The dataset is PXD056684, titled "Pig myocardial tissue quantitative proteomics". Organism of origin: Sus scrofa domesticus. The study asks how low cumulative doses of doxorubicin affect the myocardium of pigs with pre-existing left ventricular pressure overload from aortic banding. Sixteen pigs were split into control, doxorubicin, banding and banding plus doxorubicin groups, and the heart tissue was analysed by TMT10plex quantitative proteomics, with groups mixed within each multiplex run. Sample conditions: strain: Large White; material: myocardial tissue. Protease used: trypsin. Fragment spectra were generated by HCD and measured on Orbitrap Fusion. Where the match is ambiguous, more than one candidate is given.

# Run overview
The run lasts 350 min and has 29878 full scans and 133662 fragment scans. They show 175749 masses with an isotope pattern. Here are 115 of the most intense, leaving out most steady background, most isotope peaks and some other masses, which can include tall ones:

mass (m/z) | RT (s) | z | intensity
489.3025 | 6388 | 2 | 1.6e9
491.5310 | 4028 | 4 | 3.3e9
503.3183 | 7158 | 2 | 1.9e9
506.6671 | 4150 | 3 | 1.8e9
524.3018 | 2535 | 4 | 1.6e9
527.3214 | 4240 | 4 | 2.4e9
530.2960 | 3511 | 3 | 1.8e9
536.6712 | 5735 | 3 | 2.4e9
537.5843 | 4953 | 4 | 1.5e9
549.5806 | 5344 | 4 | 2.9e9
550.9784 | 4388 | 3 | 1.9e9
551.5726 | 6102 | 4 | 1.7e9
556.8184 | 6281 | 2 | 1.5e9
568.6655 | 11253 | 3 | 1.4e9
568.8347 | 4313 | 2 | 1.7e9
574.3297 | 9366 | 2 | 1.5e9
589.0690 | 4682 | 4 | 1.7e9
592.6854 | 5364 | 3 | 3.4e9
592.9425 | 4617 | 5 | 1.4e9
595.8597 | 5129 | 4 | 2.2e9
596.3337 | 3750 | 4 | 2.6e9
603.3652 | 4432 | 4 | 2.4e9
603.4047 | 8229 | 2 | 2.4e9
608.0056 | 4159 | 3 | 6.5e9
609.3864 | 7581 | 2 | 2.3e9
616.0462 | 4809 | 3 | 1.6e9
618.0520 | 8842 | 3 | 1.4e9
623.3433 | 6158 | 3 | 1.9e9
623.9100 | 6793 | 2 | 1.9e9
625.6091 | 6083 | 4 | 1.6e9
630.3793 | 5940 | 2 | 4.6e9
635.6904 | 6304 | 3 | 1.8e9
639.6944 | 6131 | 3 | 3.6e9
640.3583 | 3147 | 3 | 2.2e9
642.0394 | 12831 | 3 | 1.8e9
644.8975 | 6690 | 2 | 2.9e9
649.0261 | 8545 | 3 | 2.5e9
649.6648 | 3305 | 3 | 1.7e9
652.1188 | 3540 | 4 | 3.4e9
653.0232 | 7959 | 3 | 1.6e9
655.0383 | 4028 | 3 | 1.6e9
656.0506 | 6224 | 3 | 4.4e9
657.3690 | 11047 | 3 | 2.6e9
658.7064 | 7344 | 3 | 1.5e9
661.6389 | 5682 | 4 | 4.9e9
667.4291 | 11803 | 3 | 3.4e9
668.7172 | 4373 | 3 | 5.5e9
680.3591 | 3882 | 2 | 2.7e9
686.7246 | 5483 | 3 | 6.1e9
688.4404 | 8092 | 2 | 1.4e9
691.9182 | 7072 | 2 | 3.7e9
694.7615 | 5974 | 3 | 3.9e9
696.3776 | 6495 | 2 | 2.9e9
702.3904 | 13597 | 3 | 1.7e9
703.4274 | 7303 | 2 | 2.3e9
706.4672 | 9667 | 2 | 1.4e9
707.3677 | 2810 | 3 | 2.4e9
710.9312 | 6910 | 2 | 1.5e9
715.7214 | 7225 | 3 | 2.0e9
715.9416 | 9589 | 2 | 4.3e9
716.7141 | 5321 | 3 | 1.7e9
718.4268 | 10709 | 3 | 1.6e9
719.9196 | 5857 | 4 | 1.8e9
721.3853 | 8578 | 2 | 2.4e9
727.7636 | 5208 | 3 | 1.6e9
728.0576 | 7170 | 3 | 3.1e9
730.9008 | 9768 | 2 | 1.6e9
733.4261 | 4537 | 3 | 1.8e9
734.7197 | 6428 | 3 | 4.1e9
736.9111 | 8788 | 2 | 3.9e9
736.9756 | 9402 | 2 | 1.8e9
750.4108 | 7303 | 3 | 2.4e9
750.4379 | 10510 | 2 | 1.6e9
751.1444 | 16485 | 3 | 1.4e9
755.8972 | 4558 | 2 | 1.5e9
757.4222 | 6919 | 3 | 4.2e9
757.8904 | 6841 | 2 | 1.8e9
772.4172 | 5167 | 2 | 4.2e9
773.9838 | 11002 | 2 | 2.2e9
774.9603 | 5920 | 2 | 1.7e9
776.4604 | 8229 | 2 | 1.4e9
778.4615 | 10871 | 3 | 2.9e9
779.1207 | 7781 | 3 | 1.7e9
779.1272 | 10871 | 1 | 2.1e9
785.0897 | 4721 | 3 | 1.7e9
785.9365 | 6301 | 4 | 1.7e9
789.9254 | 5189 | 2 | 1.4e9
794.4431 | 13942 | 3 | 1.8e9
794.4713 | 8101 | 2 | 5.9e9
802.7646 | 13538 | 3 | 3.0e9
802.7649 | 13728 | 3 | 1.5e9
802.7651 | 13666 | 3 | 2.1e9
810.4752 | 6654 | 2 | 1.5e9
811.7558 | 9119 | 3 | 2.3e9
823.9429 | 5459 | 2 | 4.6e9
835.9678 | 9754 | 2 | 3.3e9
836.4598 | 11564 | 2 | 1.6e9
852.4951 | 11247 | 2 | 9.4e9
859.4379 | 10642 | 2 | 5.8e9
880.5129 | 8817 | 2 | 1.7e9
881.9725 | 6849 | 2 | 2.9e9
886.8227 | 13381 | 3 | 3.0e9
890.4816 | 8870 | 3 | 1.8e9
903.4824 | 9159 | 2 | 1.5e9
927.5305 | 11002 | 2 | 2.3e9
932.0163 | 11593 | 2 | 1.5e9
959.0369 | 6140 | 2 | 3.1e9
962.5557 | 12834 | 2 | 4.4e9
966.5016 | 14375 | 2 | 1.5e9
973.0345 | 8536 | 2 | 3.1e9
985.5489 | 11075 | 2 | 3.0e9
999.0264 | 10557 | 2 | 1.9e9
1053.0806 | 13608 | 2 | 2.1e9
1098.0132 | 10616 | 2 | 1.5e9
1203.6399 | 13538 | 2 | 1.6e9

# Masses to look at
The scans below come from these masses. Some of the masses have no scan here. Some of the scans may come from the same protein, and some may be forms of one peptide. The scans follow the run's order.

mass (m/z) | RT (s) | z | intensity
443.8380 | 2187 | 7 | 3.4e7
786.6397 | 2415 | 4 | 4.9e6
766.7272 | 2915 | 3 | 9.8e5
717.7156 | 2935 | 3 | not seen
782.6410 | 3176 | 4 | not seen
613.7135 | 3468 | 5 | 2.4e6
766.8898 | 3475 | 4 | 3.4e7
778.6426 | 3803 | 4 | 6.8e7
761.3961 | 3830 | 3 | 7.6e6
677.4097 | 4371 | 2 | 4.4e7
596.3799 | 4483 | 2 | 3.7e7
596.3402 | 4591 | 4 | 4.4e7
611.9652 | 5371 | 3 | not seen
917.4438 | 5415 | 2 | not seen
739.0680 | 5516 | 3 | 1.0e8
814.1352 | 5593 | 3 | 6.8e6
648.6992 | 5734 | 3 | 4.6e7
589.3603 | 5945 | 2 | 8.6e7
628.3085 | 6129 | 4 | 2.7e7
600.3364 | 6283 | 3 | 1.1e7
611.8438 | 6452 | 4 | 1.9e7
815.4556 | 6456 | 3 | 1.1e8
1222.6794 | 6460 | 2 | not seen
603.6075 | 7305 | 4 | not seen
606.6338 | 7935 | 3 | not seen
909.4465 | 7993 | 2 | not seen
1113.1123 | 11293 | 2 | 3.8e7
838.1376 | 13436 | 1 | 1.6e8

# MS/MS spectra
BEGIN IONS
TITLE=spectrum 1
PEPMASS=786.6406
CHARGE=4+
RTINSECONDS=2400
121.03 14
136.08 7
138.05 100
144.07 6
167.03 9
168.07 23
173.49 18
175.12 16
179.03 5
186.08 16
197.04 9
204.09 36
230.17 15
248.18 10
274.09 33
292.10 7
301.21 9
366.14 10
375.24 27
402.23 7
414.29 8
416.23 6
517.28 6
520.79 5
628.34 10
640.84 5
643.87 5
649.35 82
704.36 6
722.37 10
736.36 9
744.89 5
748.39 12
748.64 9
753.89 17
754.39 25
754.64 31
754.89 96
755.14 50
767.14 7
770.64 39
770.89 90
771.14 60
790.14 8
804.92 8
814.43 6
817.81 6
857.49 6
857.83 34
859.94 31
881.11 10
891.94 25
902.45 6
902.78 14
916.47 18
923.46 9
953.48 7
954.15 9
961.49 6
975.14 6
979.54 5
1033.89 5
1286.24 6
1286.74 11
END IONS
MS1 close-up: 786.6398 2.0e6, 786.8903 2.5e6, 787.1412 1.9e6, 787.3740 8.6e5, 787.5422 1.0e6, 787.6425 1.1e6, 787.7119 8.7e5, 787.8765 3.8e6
Peptide: (tmt)-ASEASRPM(ox)M(ox)AQNPVDAPGRPEVTDVTR (confidence 90%)
Source protein: Titin (A0A8D1CN76)
Labelled peaks:
175.12: y1
375.24: y3
916.47: y8
649.35: y12++
804.92: y15++
961.49: y18++
301.21: b1
517.28: b3
416.23: b6++
640.84: y12-NH3++
814.43: b6-NH3
770.64: prec-CH4SO++++
230.17: tag ion
770.89: prec-CH4SO++++ isotope
771.14: prec-CH4SO++++ 2nd isotope

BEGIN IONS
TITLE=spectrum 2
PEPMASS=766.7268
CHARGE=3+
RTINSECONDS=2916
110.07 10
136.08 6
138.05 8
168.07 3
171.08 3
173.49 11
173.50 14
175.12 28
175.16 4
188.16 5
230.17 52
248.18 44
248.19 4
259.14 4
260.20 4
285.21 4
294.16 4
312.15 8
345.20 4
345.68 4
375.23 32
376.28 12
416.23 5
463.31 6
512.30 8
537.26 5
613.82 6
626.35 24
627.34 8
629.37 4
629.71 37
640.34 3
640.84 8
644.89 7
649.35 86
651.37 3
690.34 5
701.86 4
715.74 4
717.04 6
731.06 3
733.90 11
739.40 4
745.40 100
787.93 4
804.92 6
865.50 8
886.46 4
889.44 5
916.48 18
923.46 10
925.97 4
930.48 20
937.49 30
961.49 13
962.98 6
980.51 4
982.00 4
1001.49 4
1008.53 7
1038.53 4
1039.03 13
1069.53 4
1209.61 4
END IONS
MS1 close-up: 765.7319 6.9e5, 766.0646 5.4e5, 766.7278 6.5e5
Relative to scan 1, this peptide measures about 845.37 Da lighter. Shared peaks include scan 1's y1, y3, y8, y12++ and y18++.
Peptide: (tmt)-M(ox)AQNPVDAPGRPEVTDVTR (confidence 99%)
Source protein: Titin (A0A8D1CN76)
Labelled peaks:
175.12: y1
375.23: y3
916.48: y8
613.82: y11++
649.35: y12++
925.97: y17++
961.49: y18++
690.34: b4
886.46: b6
1001.49: b7
259.14: y2-NH3
1209.61: y11-NH3
640.34: y12-H2O++
640.84: y12-NH3++
512.30: b3-CH4SO
626.35: b4-CH4SO
937.49: b7-CH4SO
1008.53: b8-CH4SO
745.40: prec-CH4SO+++
312.15: int. PVD
230.17: tag ion

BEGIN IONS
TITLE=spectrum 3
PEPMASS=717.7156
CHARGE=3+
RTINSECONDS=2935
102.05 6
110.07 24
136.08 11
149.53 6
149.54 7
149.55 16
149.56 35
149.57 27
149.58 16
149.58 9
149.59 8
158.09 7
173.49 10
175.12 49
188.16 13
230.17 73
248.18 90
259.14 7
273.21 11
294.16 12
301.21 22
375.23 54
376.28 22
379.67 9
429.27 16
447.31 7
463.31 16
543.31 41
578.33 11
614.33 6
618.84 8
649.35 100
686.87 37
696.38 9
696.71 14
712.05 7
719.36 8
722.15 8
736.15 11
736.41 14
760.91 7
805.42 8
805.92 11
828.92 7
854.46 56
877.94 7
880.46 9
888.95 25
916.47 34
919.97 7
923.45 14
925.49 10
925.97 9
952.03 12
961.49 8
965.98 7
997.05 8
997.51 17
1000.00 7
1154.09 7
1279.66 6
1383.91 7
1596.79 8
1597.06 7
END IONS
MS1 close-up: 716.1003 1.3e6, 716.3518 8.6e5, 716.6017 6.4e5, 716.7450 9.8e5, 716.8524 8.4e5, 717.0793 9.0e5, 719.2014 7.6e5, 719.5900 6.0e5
Relative to scan 2, the neutral mass is about 147.03 Da lighter. Recurring here: that scan's y1, y3, y8, y12++ and y17++. Moved by the same mass: scan 2's b4 to 543.31 (b3 here), b7 to 854.46 (b6 here).
Peptide: (tmt)-AQNPVDAPGRPEVTDVTR (confidence 90%)
Source protein: Titin (A0A8D1CN76)
Labelled peaks:
175.12: y1
375.23: y3
916.47: y8
649.35: y12++
925.97: y17++
301.21: b1
429.27: b2
543.31: b3
854.46: b6
925.49: b7
888.95: b15++
158.09: y1-NH3
259.14: y2-NH3
273.21: a1
102.05: imm. E
230.17: tag ion

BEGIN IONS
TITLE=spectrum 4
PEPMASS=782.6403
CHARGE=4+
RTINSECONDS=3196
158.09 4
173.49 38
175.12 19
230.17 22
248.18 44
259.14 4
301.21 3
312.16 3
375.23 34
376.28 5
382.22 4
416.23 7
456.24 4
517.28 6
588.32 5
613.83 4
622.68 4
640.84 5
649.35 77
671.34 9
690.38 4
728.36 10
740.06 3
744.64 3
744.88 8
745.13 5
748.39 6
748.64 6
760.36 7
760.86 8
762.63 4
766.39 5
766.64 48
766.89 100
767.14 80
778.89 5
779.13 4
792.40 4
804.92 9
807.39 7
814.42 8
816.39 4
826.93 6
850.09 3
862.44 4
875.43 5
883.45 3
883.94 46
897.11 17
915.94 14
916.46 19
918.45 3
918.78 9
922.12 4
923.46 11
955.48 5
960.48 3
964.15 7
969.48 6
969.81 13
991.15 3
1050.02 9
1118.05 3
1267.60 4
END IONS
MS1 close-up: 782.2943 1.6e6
Relative to scan 1, this peptide measures about 16.00 Da lighter. The peaks in common include that scan's b1, b3, b6++, y1, y3, y12++ and y15++.
Peptide: (tmt)-ASEASRPMM(ox)AQNPVDAPGRPEVTDVTR (confidence 50%) or (tmt)-ASEASRPM(ox)MAQNPVDAPGRPEVTDVTR (confidence 40%)
Source protein: Titin (A0A8D1CN76)
Labelled peaks, assuming the first:
175.12: y1
375.23: y3
690.38: y6
613.83: y11++
649.35: y12++
804.92: y15++
301.21: b1
517.28: b3
588.32: b4
416.23: b6++
760.36: b12++
915.94: b15++
158.09: y1-NH3
259.14: y2-NH3
640.84: y12-NH3++
814.42: b6-NH3
456.24: b7-NH3++
766.64: prec-CH4SO++++
312.16: int. PVD
382.22: int. APGR
230.17: tag ion
760.86: b12++ isotope
766.89: prec-CH4SO++++ isotope
767.14: prec-CH4SO++++ 2nd isotope

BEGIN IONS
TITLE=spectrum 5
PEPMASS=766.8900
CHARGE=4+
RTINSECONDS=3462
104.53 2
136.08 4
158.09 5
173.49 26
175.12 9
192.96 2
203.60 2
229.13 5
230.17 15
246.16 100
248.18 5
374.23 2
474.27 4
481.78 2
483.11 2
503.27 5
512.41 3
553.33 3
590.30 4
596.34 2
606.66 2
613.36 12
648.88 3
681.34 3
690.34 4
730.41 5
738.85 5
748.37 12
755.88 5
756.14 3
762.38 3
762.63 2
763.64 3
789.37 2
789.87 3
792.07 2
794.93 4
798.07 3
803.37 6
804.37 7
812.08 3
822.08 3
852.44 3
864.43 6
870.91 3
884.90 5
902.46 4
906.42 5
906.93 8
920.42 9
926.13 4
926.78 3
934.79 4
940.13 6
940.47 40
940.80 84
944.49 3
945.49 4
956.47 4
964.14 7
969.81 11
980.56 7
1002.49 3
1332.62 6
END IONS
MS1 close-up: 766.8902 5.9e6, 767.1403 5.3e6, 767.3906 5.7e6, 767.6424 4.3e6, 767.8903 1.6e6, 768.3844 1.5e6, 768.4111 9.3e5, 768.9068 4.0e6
Peptide: (tmt)-GSESTGPVTC(cam)RDEYAPPK(tmt)AELDAR (confidence 99%)
Source protein: Titin (A0A8D1CN76)
Labelled peaks:
175.12: y1
246.16: y2
474.27: y4
613.36: y9++
648.88: y10++
730.41: y11++
794.93: y12++
852.44: y13++
792.07: y19+++
926.78: y23+++
374.23: b2
503.27: b3
590.30: b4
748.37: b6
944.49: b8
681.34: b11++
738.85: b12++
803.37: b13++
884.90: b14++
920.42: b15++
864.43: b20+++
940.47: b22+++
964.14: b23+++
158.09: y1-NH3
229.13: y2-NH3
762.38: prec-H2O++++
762.63: prec-NH3++++
136.08: imm. Y
230.17: tag ion
940.80: b22+++ isotope

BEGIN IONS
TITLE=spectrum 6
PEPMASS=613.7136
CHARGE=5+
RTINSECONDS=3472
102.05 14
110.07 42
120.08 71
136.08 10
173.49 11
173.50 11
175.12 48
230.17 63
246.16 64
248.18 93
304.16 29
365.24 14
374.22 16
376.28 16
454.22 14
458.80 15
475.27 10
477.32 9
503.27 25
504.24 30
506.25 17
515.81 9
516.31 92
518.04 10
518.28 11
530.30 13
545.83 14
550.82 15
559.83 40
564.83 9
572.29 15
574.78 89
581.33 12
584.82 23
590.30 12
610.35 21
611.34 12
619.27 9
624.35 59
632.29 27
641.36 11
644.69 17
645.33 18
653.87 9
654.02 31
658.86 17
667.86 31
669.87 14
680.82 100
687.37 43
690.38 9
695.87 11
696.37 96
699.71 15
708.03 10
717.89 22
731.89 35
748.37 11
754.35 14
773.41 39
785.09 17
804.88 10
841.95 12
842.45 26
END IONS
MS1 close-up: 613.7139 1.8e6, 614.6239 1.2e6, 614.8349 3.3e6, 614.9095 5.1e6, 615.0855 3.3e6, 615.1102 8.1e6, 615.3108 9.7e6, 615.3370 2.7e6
The same neutral mass as scan 5, at another charge and at about the same time. Recurring here: that scan's b2, b3, b4, b6, y1 and y2.
Peptide: (tmt)-GSESTGPVTC(cam)RDEYAPPK(tmt)AELDAR (confidence 90%)
Source protein: Titin (A0A8D1CN76)
Labelled peaks:
175.12: y1
246.16: y2
516.31: y7++
564.83: y8++
374.22: b2
503.27: b3
590.30: b4
748.37: b6
572.29: b4-H2O
475.27: a3
102.05: imm. E
136.08: imm. Y
230.17: tag ion

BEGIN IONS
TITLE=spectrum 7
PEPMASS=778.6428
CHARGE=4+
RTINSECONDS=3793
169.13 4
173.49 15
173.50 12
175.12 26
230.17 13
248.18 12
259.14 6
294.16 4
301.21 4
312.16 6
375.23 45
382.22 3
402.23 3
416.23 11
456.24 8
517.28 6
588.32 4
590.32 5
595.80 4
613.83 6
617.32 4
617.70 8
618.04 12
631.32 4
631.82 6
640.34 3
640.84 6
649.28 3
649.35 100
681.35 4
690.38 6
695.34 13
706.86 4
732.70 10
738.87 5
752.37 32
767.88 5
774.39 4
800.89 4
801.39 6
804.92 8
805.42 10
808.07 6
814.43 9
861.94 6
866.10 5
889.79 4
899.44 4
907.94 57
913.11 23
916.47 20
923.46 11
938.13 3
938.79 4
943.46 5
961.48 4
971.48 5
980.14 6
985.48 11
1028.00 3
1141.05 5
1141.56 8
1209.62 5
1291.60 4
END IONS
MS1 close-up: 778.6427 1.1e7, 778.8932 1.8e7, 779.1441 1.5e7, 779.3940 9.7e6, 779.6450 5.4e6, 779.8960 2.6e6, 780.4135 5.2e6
Against scan 1, the neutral mass is about 31.99 Da lighter. Recurring here: that scan's b1, b3, b6++, y1, y3, y8, y12++ and y15++.
Peptide: (tmt)-ASEASRPMMAQNPVDAPGRPEVTDVTR (confidence 99%)
Source protein: Titin (A0A8D1CN76)
Labelled peaks:
175.12: y1
375.23: y3
690.38: y6
916.47: y8
613.83: y11++
649.35: y12++
706.86: y13++
804.92: y15++
861.94: y16++
1141.05: y21++
301.21: b1
517.28: b3
588.32: b4
416.23: b6++
595.80: b9++
631.32: b10++
695.34: b11++
752.37: b12++
800.89: b13++
907.94: b15++
943.46: b16++
732.70: b19+++
808.07: b21+++
913.11: b24+++
259.14: y2-NH3
1209.62: y11-NH3
640.34: y12-H2O++
640.84: y12-NH3++
814.43: b6-NH3
456.24: b7-NH3++
774.39: prec-NH3++++
312.16: int. PVD
382.22: int. APGR
230.17: tag ion
631.82: b10++ isotope
801.39: b13++ isotope
805.42: y15++ isotope
1141.56: y21++ isotope

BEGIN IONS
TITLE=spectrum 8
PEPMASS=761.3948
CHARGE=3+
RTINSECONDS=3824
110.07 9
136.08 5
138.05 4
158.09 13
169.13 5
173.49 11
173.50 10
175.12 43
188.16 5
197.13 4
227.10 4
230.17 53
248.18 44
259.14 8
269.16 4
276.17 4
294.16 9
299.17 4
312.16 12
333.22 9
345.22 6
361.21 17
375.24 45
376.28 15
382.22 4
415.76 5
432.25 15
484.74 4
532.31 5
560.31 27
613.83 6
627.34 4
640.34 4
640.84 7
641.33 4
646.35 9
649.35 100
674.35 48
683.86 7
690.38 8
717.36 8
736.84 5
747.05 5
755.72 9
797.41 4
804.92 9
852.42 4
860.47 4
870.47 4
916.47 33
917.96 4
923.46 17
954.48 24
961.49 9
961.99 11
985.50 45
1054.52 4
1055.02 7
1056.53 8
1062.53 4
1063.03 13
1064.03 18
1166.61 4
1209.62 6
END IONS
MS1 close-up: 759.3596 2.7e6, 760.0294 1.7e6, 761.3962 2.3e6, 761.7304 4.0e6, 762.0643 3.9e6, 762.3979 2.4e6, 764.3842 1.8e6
Against scan 2, the neutral mass is about 16.00 Da lighter. Shared peaks include that scan's y1, y3, y8, y11++, y12++ and y18++. Moved by the same mass: scan 2's b4 to 674.35, b6 to 870.47, b7 to 985.50.
Peptide: (tmt)-MAQNPVDAPGRPEVTDVTR (confidence 99%)
Source protein: Titin (A0A8D1CN76)
Labelled peaks:
175.12: y1
276.17: y2
375.24: y3
690.38: y6
916.47: y8
613.83: y11++
649.35: y12++
804.92: y15++
961.49: y18++
641.33: y18+++
361.21: b1
432.25: b2
560.31: b3
674.35: b4
870.47: b6
985.50: b7
1056.53: b8
683.86: b11++
954.48: b16++
158.09: y1-NH3
259.14: y2-NH3
1209.62: y11-NH3
640.34: y12-H2O++
640.84: y12-NH3++
333.22: a1
532.31: a3
646.35: a4
755.72: prec-NH3+++
169.13: int. PV-CO
197.13: int. PV
227.10: int. PE
312.16: int. PVD
382.22: int. APGR
230.17: tag ion
961.99: y18++ isotope

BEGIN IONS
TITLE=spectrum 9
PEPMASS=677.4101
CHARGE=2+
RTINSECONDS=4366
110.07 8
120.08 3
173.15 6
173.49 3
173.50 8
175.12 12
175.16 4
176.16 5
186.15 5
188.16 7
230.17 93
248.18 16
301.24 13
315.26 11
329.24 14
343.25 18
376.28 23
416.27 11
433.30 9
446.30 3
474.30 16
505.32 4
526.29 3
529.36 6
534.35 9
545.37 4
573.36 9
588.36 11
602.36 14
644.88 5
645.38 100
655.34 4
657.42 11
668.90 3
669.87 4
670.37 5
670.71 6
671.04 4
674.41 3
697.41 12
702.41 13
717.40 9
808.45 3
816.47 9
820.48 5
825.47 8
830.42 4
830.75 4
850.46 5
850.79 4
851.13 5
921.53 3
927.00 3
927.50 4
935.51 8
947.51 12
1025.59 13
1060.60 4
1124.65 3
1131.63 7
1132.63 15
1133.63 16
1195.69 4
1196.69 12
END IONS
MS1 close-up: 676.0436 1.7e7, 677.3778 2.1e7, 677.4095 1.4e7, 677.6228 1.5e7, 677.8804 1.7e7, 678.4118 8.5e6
Peptide: (tmt)-VSLQYTGK(tmt) (confidence 99%)
Source protein: Titin (A0A8D1CN76)
Labelled peaks:
376.28: y1
433.30: y2
534.35: y3
697.41: y4
825.47: y5
1025.59: y7
329.24: b1
416.27: b2
529.36: b3
657.42: b4
820.48: b5
921.53: b6
808.45: y5-NH3
301.24: a1
668.90: prec-NH3++
230.17: tag ion

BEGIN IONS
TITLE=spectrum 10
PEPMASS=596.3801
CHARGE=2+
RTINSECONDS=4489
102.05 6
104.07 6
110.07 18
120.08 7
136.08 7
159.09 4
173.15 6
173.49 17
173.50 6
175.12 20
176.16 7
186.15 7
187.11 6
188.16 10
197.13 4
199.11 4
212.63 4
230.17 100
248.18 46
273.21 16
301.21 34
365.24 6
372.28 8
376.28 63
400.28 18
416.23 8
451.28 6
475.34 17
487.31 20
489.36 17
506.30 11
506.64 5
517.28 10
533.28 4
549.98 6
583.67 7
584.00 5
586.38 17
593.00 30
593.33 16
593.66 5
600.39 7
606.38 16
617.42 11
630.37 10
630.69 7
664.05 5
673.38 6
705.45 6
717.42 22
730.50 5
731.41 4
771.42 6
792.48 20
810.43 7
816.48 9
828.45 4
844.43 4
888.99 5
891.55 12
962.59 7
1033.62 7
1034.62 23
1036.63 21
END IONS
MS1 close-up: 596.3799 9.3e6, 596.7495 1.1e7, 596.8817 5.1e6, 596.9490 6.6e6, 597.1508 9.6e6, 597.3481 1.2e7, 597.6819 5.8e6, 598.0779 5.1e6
Peptide: (tmt)-AVSVMVK(tmt) (confidence 99%)
Source protein: Titin (A0A8D1CN76)
Labelled peaks:
376.28: y1
475.34: y2
606.38: y3
705.45: y4
792.48: y5
891.55: y6
301.21: b1
400.28: b2
487.31: b3
586.38: b4
717.42: b5
816.48: b6
273.21: a1
372.28: a2
230.17: tag ion

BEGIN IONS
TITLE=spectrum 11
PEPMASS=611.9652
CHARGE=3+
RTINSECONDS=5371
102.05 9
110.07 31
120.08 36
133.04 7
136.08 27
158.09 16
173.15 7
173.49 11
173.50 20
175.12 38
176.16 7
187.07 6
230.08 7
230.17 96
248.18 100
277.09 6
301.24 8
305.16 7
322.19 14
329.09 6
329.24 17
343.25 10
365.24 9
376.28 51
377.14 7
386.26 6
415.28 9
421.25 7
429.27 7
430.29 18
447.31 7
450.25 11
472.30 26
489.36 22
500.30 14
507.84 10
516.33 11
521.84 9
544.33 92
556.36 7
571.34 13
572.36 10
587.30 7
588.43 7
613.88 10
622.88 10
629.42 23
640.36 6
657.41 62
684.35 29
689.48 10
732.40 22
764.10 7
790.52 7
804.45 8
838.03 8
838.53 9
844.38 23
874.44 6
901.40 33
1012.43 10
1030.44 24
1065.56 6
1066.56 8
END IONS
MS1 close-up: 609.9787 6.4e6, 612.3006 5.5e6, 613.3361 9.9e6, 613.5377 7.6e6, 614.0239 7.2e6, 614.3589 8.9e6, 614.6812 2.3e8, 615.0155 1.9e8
Peptide: (tmt)-VTNLM(ox)EGC(cam)AYQFR (confidence 99%)
Source protein: Titin (A0A8D1CN76)
Labelled peaks:
175.12: y1
322.19: y2
450.25: y3
684.35: y5
844.38: y6
901.40: y7
1030.44: y8
329.24: b1
430.29: b2
544.33: b3
657.41: b4
804.45: b5
158.09: y1-NH3
305.16: y2-NH3
1012.43: y8-H2O
301.24: a1
516.33: a3
629.42: a4
187.07: int. EG
277.09: int. M(ox)E
102.05: imm. E
120.08: imm. F
133.04: imm. C(cam)
136.08: imm. Y
230.17: tag ion

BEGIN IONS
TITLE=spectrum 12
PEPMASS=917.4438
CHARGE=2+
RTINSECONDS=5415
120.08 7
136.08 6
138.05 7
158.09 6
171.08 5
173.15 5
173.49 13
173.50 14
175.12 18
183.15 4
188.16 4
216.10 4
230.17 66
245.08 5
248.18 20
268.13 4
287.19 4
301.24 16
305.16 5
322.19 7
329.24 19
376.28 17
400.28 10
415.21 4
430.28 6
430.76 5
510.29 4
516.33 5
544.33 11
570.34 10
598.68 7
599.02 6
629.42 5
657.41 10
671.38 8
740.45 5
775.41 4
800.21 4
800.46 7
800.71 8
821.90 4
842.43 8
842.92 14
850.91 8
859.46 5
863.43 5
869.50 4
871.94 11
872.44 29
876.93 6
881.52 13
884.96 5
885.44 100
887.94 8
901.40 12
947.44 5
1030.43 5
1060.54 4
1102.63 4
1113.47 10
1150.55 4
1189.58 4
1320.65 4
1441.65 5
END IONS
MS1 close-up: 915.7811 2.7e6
The same neutral mass as scan 11, in a different charge state. Recurring here: that scan's b1, b2, b3, b4, y1, y2, y7 and y8.
Peptide: (tmt)-VTNLM(ox)EGC(cam)AYQFR (confidence 99%)
Source protein: Titin (A0A8D1CN76)
Labelled peaks:
175.12: y1
322.19: y2
901.40: y7
1030.43: y8
329.24: b1
430.28: b2
544.33: b3
657.41: b4
158.09: y1-NH3
305.16: y2-NH3
1113.47: y9-CH4SO
1441.65: y12-CH4SO
740.45: b5-CH4SO
1320.65: b10-CH4SO
301.24: a1
516.33: a3
629.42: a4
885.44: prec-CH4SO++
120.08: imm. F
136.08: imm. Y
230.17: tag ion

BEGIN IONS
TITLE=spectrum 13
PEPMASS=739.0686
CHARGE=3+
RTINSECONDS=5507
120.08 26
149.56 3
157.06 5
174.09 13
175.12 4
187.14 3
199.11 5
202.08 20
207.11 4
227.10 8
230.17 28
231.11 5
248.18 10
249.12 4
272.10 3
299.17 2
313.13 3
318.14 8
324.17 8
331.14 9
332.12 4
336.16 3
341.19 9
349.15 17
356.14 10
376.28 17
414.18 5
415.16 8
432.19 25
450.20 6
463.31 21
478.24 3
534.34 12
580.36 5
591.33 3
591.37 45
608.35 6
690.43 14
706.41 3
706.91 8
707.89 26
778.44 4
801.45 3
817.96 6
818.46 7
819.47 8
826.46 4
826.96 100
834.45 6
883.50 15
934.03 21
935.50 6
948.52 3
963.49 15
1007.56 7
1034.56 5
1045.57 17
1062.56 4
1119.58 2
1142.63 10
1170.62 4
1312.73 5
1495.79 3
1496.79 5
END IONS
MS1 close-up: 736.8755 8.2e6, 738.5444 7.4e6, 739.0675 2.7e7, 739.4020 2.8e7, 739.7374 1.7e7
Peptide: NSFTIPSRPGIPEEVGASK(tmt) (confidence 99%)
Source protein: Titin (A0A8D1CN76)
Labelled peaks:
376.28: y1
463.31: y2
534.34: y3
591.37: y4
690.43: y5
819.47: y6
948.52: y7
1045.57: y8
1312.73: y11
778.44: y13++
826.96: y14++
883.50: y15++
934.03: y16++
1007.56: y17++
202.08: b2
349.15: b3
450.20: b4
1170.62: b11
817.96: y14-H2O++
818.46: y14-NH3++
331.14: b3-H2O
332.12: b3-NH3
432.19: b4-H2O
174.09: a2
1142.63: a11
199.11: int. PE-CO
227.10: int. PE
231.11: int. FT-H2O
249.12: int. FT
318.14: int. SFT-H2O
336.16: int. SFT
341.19: int. PSR
356.14: int. PEE
608.35: int. PSRPGI
120.08: imm. F
230.17: tag ion

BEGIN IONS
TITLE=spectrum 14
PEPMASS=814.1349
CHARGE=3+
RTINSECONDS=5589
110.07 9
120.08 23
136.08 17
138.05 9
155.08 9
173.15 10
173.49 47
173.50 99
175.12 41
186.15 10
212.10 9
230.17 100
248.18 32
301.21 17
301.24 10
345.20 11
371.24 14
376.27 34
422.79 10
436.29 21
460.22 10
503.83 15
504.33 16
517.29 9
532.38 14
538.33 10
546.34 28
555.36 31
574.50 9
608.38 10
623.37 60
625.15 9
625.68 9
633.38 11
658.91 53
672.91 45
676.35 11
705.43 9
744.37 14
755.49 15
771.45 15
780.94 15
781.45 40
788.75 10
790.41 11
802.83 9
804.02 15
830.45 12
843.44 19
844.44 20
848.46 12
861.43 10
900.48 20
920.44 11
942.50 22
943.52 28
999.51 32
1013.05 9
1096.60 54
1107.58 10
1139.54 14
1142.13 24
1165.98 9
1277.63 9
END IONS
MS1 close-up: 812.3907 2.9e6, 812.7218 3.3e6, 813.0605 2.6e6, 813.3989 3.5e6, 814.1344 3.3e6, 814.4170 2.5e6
Peptide: (tmt)-AVNK(tmt)YGPGVPVESEPIVAR (confidence 99%)
Source protein: Titin (A0A8D1CN76)
Labelled peaks:
175.12: y1
555.36: y5
900.48: y8
1096.60: y10
301.21: b1
436.29: b4++
546.34: b6++
623.37: b8++
672.91: b9++
943.52: b14++
538.33: y5-NH3
212.10: int. GPG
136.08: imm. Y
230.17: tag ion

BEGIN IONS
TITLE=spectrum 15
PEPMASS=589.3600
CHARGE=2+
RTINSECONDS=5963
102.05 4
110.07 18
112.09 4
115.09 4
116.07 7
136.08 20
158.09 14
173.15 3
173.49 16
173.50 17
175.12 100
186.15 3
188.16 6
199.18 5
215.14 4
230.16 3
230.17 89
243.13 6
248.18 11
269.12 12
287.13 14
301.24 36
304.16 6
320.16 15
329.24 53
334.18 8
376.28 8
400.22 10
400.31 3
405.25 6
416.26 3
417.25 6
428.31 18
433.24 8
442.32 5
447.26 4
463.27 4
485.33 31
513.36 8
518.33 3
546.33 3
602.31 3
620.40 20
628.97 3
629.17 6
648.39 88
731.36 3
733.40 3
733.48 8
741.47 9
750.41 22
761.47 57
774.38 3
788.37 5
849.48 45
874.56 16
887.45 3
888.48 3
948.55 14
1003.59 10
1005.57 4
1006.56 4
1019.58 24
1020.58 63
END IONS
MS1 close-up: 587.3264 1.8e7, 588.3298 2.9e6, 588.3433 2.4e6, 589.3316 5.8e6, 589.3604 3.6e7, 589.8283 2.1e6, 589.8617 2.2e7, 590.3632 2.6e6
Peptide: (tmt)-VVGYIIER (confidence 99%)
Source protein: Titin (A0A8D1CN76)
Labelled peaks:
175.12: y1
304.16: y2
417.25: y3
750.41: y6
849.48: y7
329.24: b1
428.31: b2
485.33: b3
648.39: b4
761.47: b5
874.56: b6
158.09: y1-NH3
287.13: y2-NH3
400.22: y3-NH3
301.24: a1
400.31: a2
620.40: a4
733.48: a5
215.14: int. IE-CO
243.13: int. IE
320.16: int. VGY
334.18: int. GYI
433.24: int. VGYI
447.26: int. GYII
102.05: imm. E
112.09: imm. R-NH3
136.08: imm. Y
230.17: tag ion

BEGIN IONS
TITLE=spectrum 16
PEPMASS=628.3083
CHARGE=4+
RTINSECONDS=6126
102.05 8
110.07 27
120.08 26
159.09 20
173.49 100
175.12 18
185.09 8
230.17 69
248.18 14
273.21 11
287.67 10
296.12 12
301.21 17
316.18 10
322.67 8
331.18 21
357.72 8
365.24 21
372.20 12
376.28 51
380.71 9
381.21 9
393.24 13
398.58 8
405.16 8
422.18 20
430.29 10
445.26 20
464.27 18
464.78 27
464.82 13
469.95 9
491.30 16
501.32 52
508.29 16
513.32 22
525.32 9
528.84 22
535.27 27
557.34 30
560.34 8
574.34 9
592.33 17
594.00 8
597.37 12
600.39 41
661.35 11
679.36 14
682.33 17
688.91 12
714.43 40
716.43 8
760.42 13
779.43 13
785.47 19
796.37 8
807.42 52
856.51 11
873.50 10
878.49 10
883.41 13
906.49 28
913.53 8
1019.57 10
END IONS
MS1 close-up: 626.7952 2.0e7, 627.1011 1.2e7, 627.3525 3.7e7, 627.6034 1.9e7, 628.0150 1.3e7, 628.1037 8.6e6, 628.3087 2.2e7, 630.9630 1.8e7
Peptide: (tmt)-VTAVNAAGNSEPSEASNFISC(cam)R (confidence 99%)
Source protein: Titin (A0A8D1CN76)
Labelled peaks:
175.12: y1
422.18: y3
535.27: y4
682.33: y5
796.37: y6
883.41: y7
430.29: b2
501.32: b3
600.39: b4
714.43: b5
785.47: b6
856.51: b7
913.53: b8
405.16: y3-NH3
102.05: imm. E
120.08: imm. F
230.17: tag ion

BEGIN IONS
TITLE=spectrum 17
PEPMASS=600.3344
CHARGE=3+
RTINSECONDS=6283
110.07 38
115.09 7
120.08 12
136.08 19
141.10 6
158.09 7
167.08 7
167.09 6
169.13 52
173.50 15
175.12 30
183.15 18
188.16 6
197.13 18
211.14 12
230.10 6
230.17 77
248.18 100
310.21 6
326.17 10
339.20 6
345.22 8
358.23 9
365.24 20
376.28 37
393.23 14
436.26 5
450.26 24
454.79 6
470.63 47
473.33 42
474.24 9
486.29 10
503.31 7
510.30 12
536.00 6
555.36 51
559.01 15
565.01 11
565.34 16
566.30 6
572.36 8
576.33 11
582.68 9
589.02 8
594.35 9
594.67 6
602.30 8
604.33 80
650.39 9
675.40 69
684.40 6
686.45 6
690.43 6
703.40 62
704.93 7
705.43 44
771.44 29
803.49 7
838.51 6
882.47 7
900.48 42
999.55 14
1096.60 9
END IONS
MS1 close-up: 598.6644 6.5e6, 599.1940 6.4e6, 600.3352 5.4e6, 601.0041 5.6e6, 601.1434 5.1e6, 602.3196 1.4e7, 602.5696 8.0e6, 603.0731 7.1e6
Relative to scan 14, the neutral mass is about 641.40 Da lighter. Recurring here: scan 14's y1, y5, y8 and y10.
Peptide: (tmt)-YGPGVPVESEPIVAR (confidence 99%)
Source protein: Titin (A0A8D1CN76)
Labelled peaks:
175.12: y1
345.22: y3
555.36: y5
684.40: y6
771.44: y7
900.48: y8
999.55: y9
1096.60: y10
393.23: b1
450.26: b2
604.33: b4
703.40: b5
158.09: y1-NH3
882.47: y8-H2O
365.24: a1
576.33: a4
675.40: a5
310.21: int. PIV
326.17: int. PVE
136.08: imm. Y
230.17: tag ion

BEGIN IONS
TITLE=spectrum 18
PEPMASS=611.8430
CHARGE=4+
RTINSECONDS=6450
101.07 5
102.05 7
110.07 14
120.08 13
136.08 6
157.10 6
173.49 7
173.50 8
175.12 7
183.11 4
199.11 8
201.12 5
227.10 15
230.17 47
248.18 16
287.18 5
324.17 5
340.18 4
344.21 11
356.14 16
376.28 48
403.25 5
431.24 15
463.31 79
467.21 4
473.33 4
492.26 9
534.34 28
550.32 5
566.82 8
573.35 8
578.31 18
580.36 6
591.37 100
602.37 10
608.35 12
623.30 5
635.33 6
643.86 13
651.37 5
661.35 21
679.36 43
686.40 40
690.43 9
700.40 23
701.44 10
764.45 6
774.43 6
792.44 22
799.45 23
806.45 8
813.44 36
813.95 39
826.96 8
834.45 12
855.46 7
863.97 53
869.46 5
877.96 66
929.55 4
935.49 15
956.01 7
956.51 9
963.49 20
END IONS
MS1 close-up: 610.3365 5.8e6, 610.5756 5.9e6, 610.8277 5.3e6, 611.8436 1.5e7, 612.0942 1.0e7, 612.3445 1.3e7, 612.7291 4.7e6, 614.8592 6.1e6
Compared with scan 13, the neutral mass is about 229.16 Da heavier. Shared peaks include that scan's y1, y2, y3, y4, y5 and y14++. Moved by the same mass: that scan's b2 to 431.24, b3 to 578.31, b4 to 679.36.
Peptide: (tmt)-NSFTIPSRPGIPEEVGASK(tmt) (confidence 99%)
Source protein: Titin (A0A8D1CN76)
Labelled peaks:
376.28: y1
463.31: y2
534.34: y3
591.37: y4
690.43: y5
826.96: y14++
344.21: b1
431.24: b2
578.31: b3
679.36: b4
792.44: b5
566.82: b8++
643.86: b10++
700.40: b11++
813.44: b13++
877.96: b14++
956.01: b16++
573.35: y4-H2O
287.18: y4-H2O++
661.35: b4-H2O
774.43: b5-H2O
869.46: b14-NH3++
403.25: a2
550.32: a3
651.37: a4
764.45: a5
157.10: int. VG
199.11: int. PE-CO
227.10: int. PE
340.18: int. IPE
356.14: int. PEE
608.35: int. PSRPGI
623.30: int. PGIPEE
102.05: imm. E
120.08: imm. F
230.17: tag ion
813.95: b13++ isotope
956.51: b16++ isotope

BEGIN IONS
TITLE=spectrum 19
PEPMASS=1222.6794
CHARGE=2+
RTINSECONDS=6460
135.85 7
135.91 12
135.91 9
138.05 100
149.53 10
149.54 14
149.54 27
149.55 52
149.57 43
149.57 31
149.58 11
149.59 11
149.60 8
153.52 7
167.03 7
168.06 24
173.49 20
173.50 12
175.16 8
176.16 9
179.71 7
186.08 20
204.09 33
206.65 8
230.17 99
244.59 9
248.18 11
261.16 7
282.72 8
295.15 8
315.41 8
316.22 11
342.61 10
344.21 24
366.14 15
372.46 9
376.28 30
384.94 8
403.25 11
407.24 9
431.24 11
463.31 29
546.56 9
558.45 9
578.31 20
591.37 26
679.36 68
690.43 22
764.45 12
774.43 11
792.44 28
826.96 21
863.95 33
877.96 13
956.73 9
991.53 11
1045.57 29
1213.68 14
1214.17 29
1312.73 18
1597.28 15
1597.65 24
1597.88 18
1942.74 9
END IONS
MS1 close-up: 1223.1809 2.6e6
Same neutral mass as scan 18, in a different charge state and at about the same time. Recurring here: scan 18's b4, b5, b14++, y1, y2, y4, y5 and y14++.
Peptide: (tmt)-NSFTIPSRPGIPEEVGASK(tmt) (confidence 99%)
Source protein: Titin (A0A8D1CN76)
Labelled peaks:
376.28: y1
463.31: y2
591.37: y4
690.43: y5
1045.57: y8
1312.73: y11
826.96: y14++
344.21: b1
431.24: b2
578.31: b3
679.36: b4
792.44: b5
877.96: b14++
991.53: b17++
774.43: b5-H2O
316.22: a1
403.25: a2
764.45: a5
1213.68: prec-H2O++
1214.17: prec-NH3++
230.17: tag ion

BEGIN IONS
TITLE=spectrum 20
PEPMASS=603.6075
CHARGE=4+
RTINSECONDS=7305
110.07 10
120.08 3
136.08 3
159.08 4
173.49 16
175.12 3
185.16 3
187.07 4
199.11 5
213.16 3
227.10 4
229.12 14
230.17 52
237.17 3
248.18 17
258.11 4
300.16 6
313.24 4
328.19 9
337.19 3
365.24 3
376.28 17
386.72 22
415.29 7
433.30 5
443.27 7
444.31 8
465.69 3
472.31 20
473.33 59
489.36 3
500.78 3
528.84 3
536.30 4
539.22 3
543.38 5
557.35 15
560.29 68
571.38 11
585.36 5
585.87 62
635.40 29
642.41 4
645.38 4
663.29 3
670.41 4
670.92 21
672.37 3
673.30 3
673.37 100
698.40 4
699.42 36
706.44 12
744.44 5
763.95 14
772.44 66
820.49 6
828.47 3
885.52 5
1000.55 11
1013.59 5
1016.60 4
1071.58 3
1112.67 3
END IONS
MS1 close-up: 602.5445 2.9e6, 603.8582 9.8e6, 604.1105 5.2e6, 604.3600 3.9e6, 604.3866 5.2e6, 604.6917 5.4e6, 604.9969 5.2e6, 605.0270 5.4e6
Peptide: (tmt)-AGSDLVLDAAVGGK(tmt)PEPK(tmt) (confidence 99%)
Source protein: Titin (A0A8D1CN76)
Labelled peaks:
376.28: y1
473.33: y2
237.17: y2++
699.42: y4
528.84: y5++
557.35: y6++
585.87: y7++
635.40: y8++
670.92: y9++
706.44: y10++
763.95: y11++
820.49: y12++
560.29: b4
673.37: b5
772.44: b6
885.52: b7
1000.55: b8
1071.58: b9
645.38: a5
744.44: a6
159.08: int. DA-CO
185.16: int. LV-CO
187.07: int. DA
199.11: int. PE-CO
213.16: int. LV
227.10: int. PE
229.12: int. DL
258.11: int. DAA
300.16: int. LDA
328.19: int. DLV
415.29: int. GK(tmt)
472.31: int. GGK(tmt)
571.38: int. VGGK(tmt)
230.17: tag ion

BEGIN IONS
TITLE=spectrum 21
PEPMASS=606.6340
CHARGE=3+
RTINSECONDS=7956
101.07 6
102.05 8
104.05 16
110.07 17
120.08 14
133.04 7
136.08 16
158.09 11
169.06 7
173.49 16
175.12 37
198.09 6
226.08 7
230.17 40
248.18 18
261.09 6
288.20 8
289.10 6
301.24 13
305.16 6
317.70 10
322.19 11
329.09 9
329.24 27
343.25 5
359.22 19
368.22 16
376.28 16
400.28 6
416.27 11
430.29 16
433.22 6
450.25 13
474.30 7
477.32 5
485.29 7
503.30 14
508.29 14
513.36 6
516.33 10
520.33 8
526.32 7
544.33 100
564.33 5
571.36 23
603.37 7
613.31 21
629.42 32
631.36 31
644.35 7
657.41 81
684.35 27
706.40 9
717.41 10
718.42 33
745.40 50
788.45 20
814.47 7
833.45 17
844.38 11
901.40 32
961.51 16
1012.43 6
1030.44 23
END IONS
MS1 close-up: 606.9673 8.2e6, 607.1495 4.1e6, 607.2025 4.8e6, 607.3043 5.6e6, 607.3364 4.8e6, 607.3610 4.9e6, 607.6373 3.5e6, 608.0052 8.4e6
Relative to scan 12, this peptide measures about 15.99 Da lighter. Recurring here: that scan's b1, b2, b3, b4, y1, y2, y7 and y8.
Peptide: (tmt)-VTNLMEGC(cam)AYQFR (confidence 99%)
Source protein: Titin (A0A8D1CN76)
Labelled peaks:
175.12: y1
322.19: y2
450.25: y3
613.31: y4
684.35: y5
844.38: y6
901.40: y7
1030.44: y8
329.24: b1
430.29: b2
544.33: b3
657.41: b4
788.45: b5
158.09: y1-NH3
305.16: y2-NH3
433.22: y3-NH3
1012.43: y8-H2O
526.32: b3-H2O
301.24: a1
516.33: a3
629.42: a4
261.09: int. ME
289.10: int. GC(cam)A
101.07: imm. Q
102.05: imm. E
104.05: imm. M
120.08: imm. F
133.04: imm. C(cam)
136.08: imm. Y
230.17: tag ion

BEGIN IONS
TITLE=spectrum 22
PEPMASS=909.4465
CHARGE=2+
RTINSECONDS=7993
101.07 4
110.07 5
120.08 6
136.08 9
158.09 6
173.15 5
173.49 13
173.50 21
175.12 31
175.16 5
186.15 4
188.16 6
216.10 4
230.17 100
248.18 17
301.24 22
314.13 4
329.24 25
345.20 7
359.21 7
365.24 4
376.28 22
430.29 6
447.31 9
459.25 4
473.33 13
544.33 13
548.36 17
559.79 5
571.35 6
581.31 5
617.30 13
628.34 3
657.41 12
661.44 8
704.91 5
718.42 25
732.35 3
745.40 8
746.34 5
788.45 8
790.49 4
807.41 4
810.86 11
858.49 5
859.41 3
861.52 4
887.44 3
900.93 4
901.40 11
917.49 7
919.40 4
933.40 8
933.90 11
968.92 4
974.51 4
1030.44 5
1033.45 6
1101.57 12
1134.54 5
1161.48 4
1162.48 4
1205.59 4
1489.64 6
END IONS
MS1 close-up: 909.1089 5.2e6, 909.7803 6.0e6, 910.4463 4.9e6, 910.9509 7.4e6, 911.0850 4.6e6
Same neutral mass as scan 21, at another charge. Shared peaks include scan 21's b1, b2, b3, b4, b5, y1, y7 and y8.
Peptide: (tmt)-VTNLMEGC(cam)AYQFR (confidence 99%)
Source protein: Titin (A0A8D1CN76)
Labelled peaks:
175.12: y1
901.40: y7
1030.44: y8
1161.48: y9
1489.64: y12
329.24: b1
430.29: b2
544.33: b3
657.41: b4
788.45: b5
917.49: b6
974.51: b7
1134.54: b8
1205.59: b9
158.09: y1-NH3
301.24: a1
900.93: prec-NH3++
101.07: imm. Q
120.08: imm. F
136.08: imm. Y
230.17: tag ion
1162.48: y9 isotope

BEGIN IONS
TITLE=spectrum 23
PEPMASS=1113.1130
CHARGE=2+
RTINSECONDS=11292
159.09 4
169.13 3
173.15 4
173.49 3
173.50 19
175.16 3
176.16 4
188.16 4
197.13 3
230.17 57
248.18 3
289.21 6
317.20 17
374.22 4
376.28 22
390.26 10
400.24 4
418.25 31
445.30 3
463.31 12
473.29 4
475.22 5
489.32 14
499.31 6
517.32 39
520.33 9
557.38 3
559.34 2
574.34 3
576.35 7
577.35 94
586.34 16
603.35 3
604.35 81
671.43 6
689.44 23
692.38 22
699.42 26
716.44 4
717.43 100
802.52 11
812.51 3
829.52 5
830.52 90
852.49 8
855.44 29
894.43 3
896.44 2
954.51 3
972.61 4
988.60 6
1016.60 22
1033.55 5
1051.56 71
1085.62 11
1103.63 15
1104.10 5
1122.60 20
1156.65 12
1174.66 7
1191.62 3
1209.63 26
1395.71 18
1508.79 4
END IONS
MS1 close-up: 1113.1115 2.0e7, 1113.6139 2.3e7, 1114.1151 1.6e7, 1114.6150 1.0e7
Peptide: (tmt)-STVSLIWSAPVYDGGSK(tmt) (confidence 99%)
Source protein: Titin (A0A8D1CN76)
Labelled peaks:
376.28: y1
463.31: y2
520.33: y3
577.35: y4
692.38: y5
855.44: y6
954.51: y7
1051.56: y8
1122.60: y9
1209.63: y10
1395.71: y11
1508.79: y12
317.20: b1
418.25: b2
517.32: b3
604.35: b4
717.43: b5
830.52: b6
1016.60: b7
1103.63: b8
1174.66: b9
445.30: y2-H2O
559.34: y4-H2O
1033.55: y8-H2O
1191.62: y10-H2O
400.24: b2-H2O
499.31: b3-H2O
586.34: b4-H2O
699.42: b5-H2O
812.51: b6-H2O
1085.62: b8-H2O
1156.65: b9-H2O
289.21: a1
390.26: a2
489.32: a3
576.35: a4
689.44: a5
802.52: a6
988.60: a7
1104.10: prec-H2O++
169.13: int. PV-CO
197.13: int. PV
475.22: int. PVYD
159.09: imm. W
230.17: tag ion

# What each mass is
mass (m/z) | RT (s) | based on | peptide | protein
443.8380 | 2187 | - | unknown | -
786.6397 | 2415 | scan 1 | (tmt)-ASEASRPM(ox)M(ox)AQNPVDAPGRPEVTDVTR | Titin (A0A8D1CN76)
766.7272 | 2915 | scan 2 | (tmt)-M(ox)AQNPVDAPGRPEVTDVTR | Titin (A0A8D1CN76)
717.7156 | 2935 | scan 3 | (tmt)-AQNPVDAPGRPEVTDVTR | Titin (A0A8D1CN76)
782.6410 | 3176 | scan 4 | (tmt)-ASEASRPMM(ox)AQNPVDAPGRPEVTDVTR (site uncertain) | Titin (A0A8D1CN76)
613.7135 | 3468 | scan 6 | (tmt)-GSESTGPVTC(cam)RDEYAPPK(tmt)AELDAR | Titin (A0A8D1CN76)
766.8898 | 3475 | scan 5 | (tmt)-GSESTGPVTC(cam)RDEYAPPK(tmt)AELDAR | Titin (A0A8D1CN76)
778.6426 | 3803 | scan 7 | (tmt)-ASEASRPMMAQNPVDAPGRPEVTDVTR | Titin (A0A8D1CN76)
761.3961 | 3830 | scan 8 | (tmt)-MAQNPVDAPGRPEVTDVTR | Titin (A0A8D1CN76)
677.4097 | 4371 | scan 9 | (tmt)-VSLQYTGK(tmt) | Titin (A0A8D1CN76)
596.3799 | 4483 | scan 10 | (tmt)-AVSVMVK(tmt) | Titin (A0A8D1CN76)
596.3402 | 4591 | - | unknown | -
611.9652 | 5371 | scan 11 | (tmt)-VTNLM(ox)EGC(cam)AYQFR | Titin (A0A8D1CN76)
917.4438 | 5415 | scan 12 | (tmt)-VTNLM(ox)EGC(cam)AYQFR | Titin (A0A8D1CN76)
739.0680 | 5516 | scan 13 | NSFTIPSRPGIPEEVGASK(tmt) | Titin (A0A8D1CN76)
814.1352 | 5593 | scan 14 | (tmt)-AVNK(tmt)YGPGVPVESEPIVAR | Titin (A0A8D1CN76)
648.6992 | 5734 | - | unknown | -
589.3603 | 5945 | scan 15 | (tmt)-VVGYIIER | Titin (A0A8D1CN76)
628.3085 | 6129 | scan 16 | (tmt)-VTAVNAAGNSEPSEASNFISC(cam)R | Titin (A0A8D1CN76)
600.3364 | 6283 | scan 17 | (tmt)-YGPGVPVESEPIVAR | Titin (A0A8D1CN76)
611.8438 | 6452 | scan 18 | (tmt)-NSFTIPSRPGIPEEVGASK(tmt) | Titin (A0A8D1CN76)
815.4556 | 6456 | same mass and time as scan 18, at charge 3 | (tmt)-NSFTIPSRPGIPEEVGASK(tmt) | Titin (A0A8D1CN76)
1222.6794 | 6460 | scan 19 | (tmt)-NSFTIPSRPGIPEEVGASK(tmt) | Titin (A0A8D1CN76)
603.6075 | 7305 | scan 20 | (tmt)-AGSDLVLDAAVGGK(tmt)PEPK(tmt) | Titin (A0A8D1CN76)
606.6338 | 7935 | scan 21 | (tmt)-VTNLMEGC(cam)AYQFR | Titin (A0A8D1CN76)
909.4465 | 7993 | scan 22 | (tmt)-VTNLMEGC(cam)AYQFR | Titin (A0A8D1CN76)
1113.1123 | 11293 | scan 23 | (tmt)-STVSLIWSAPVYDGGSK(tmt) | Titin (A0A8D1CN76)
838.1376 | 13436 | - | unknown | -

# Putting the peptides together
- Scans 1, 2, 3, 4, 5, 6, 7, 8, 9, 10, 11, 12, 13, 14, 15, 16, 17, 18, 19, 20, 21, 22 and 23: 14 peptides of Titin (A0A8D1CN76). These scans cover residues 22523-22574, 22625-22648, 22658-22675, 22691-22698, 22727-22733, 22813-22850 and 22899-22933 of its 27023 residues.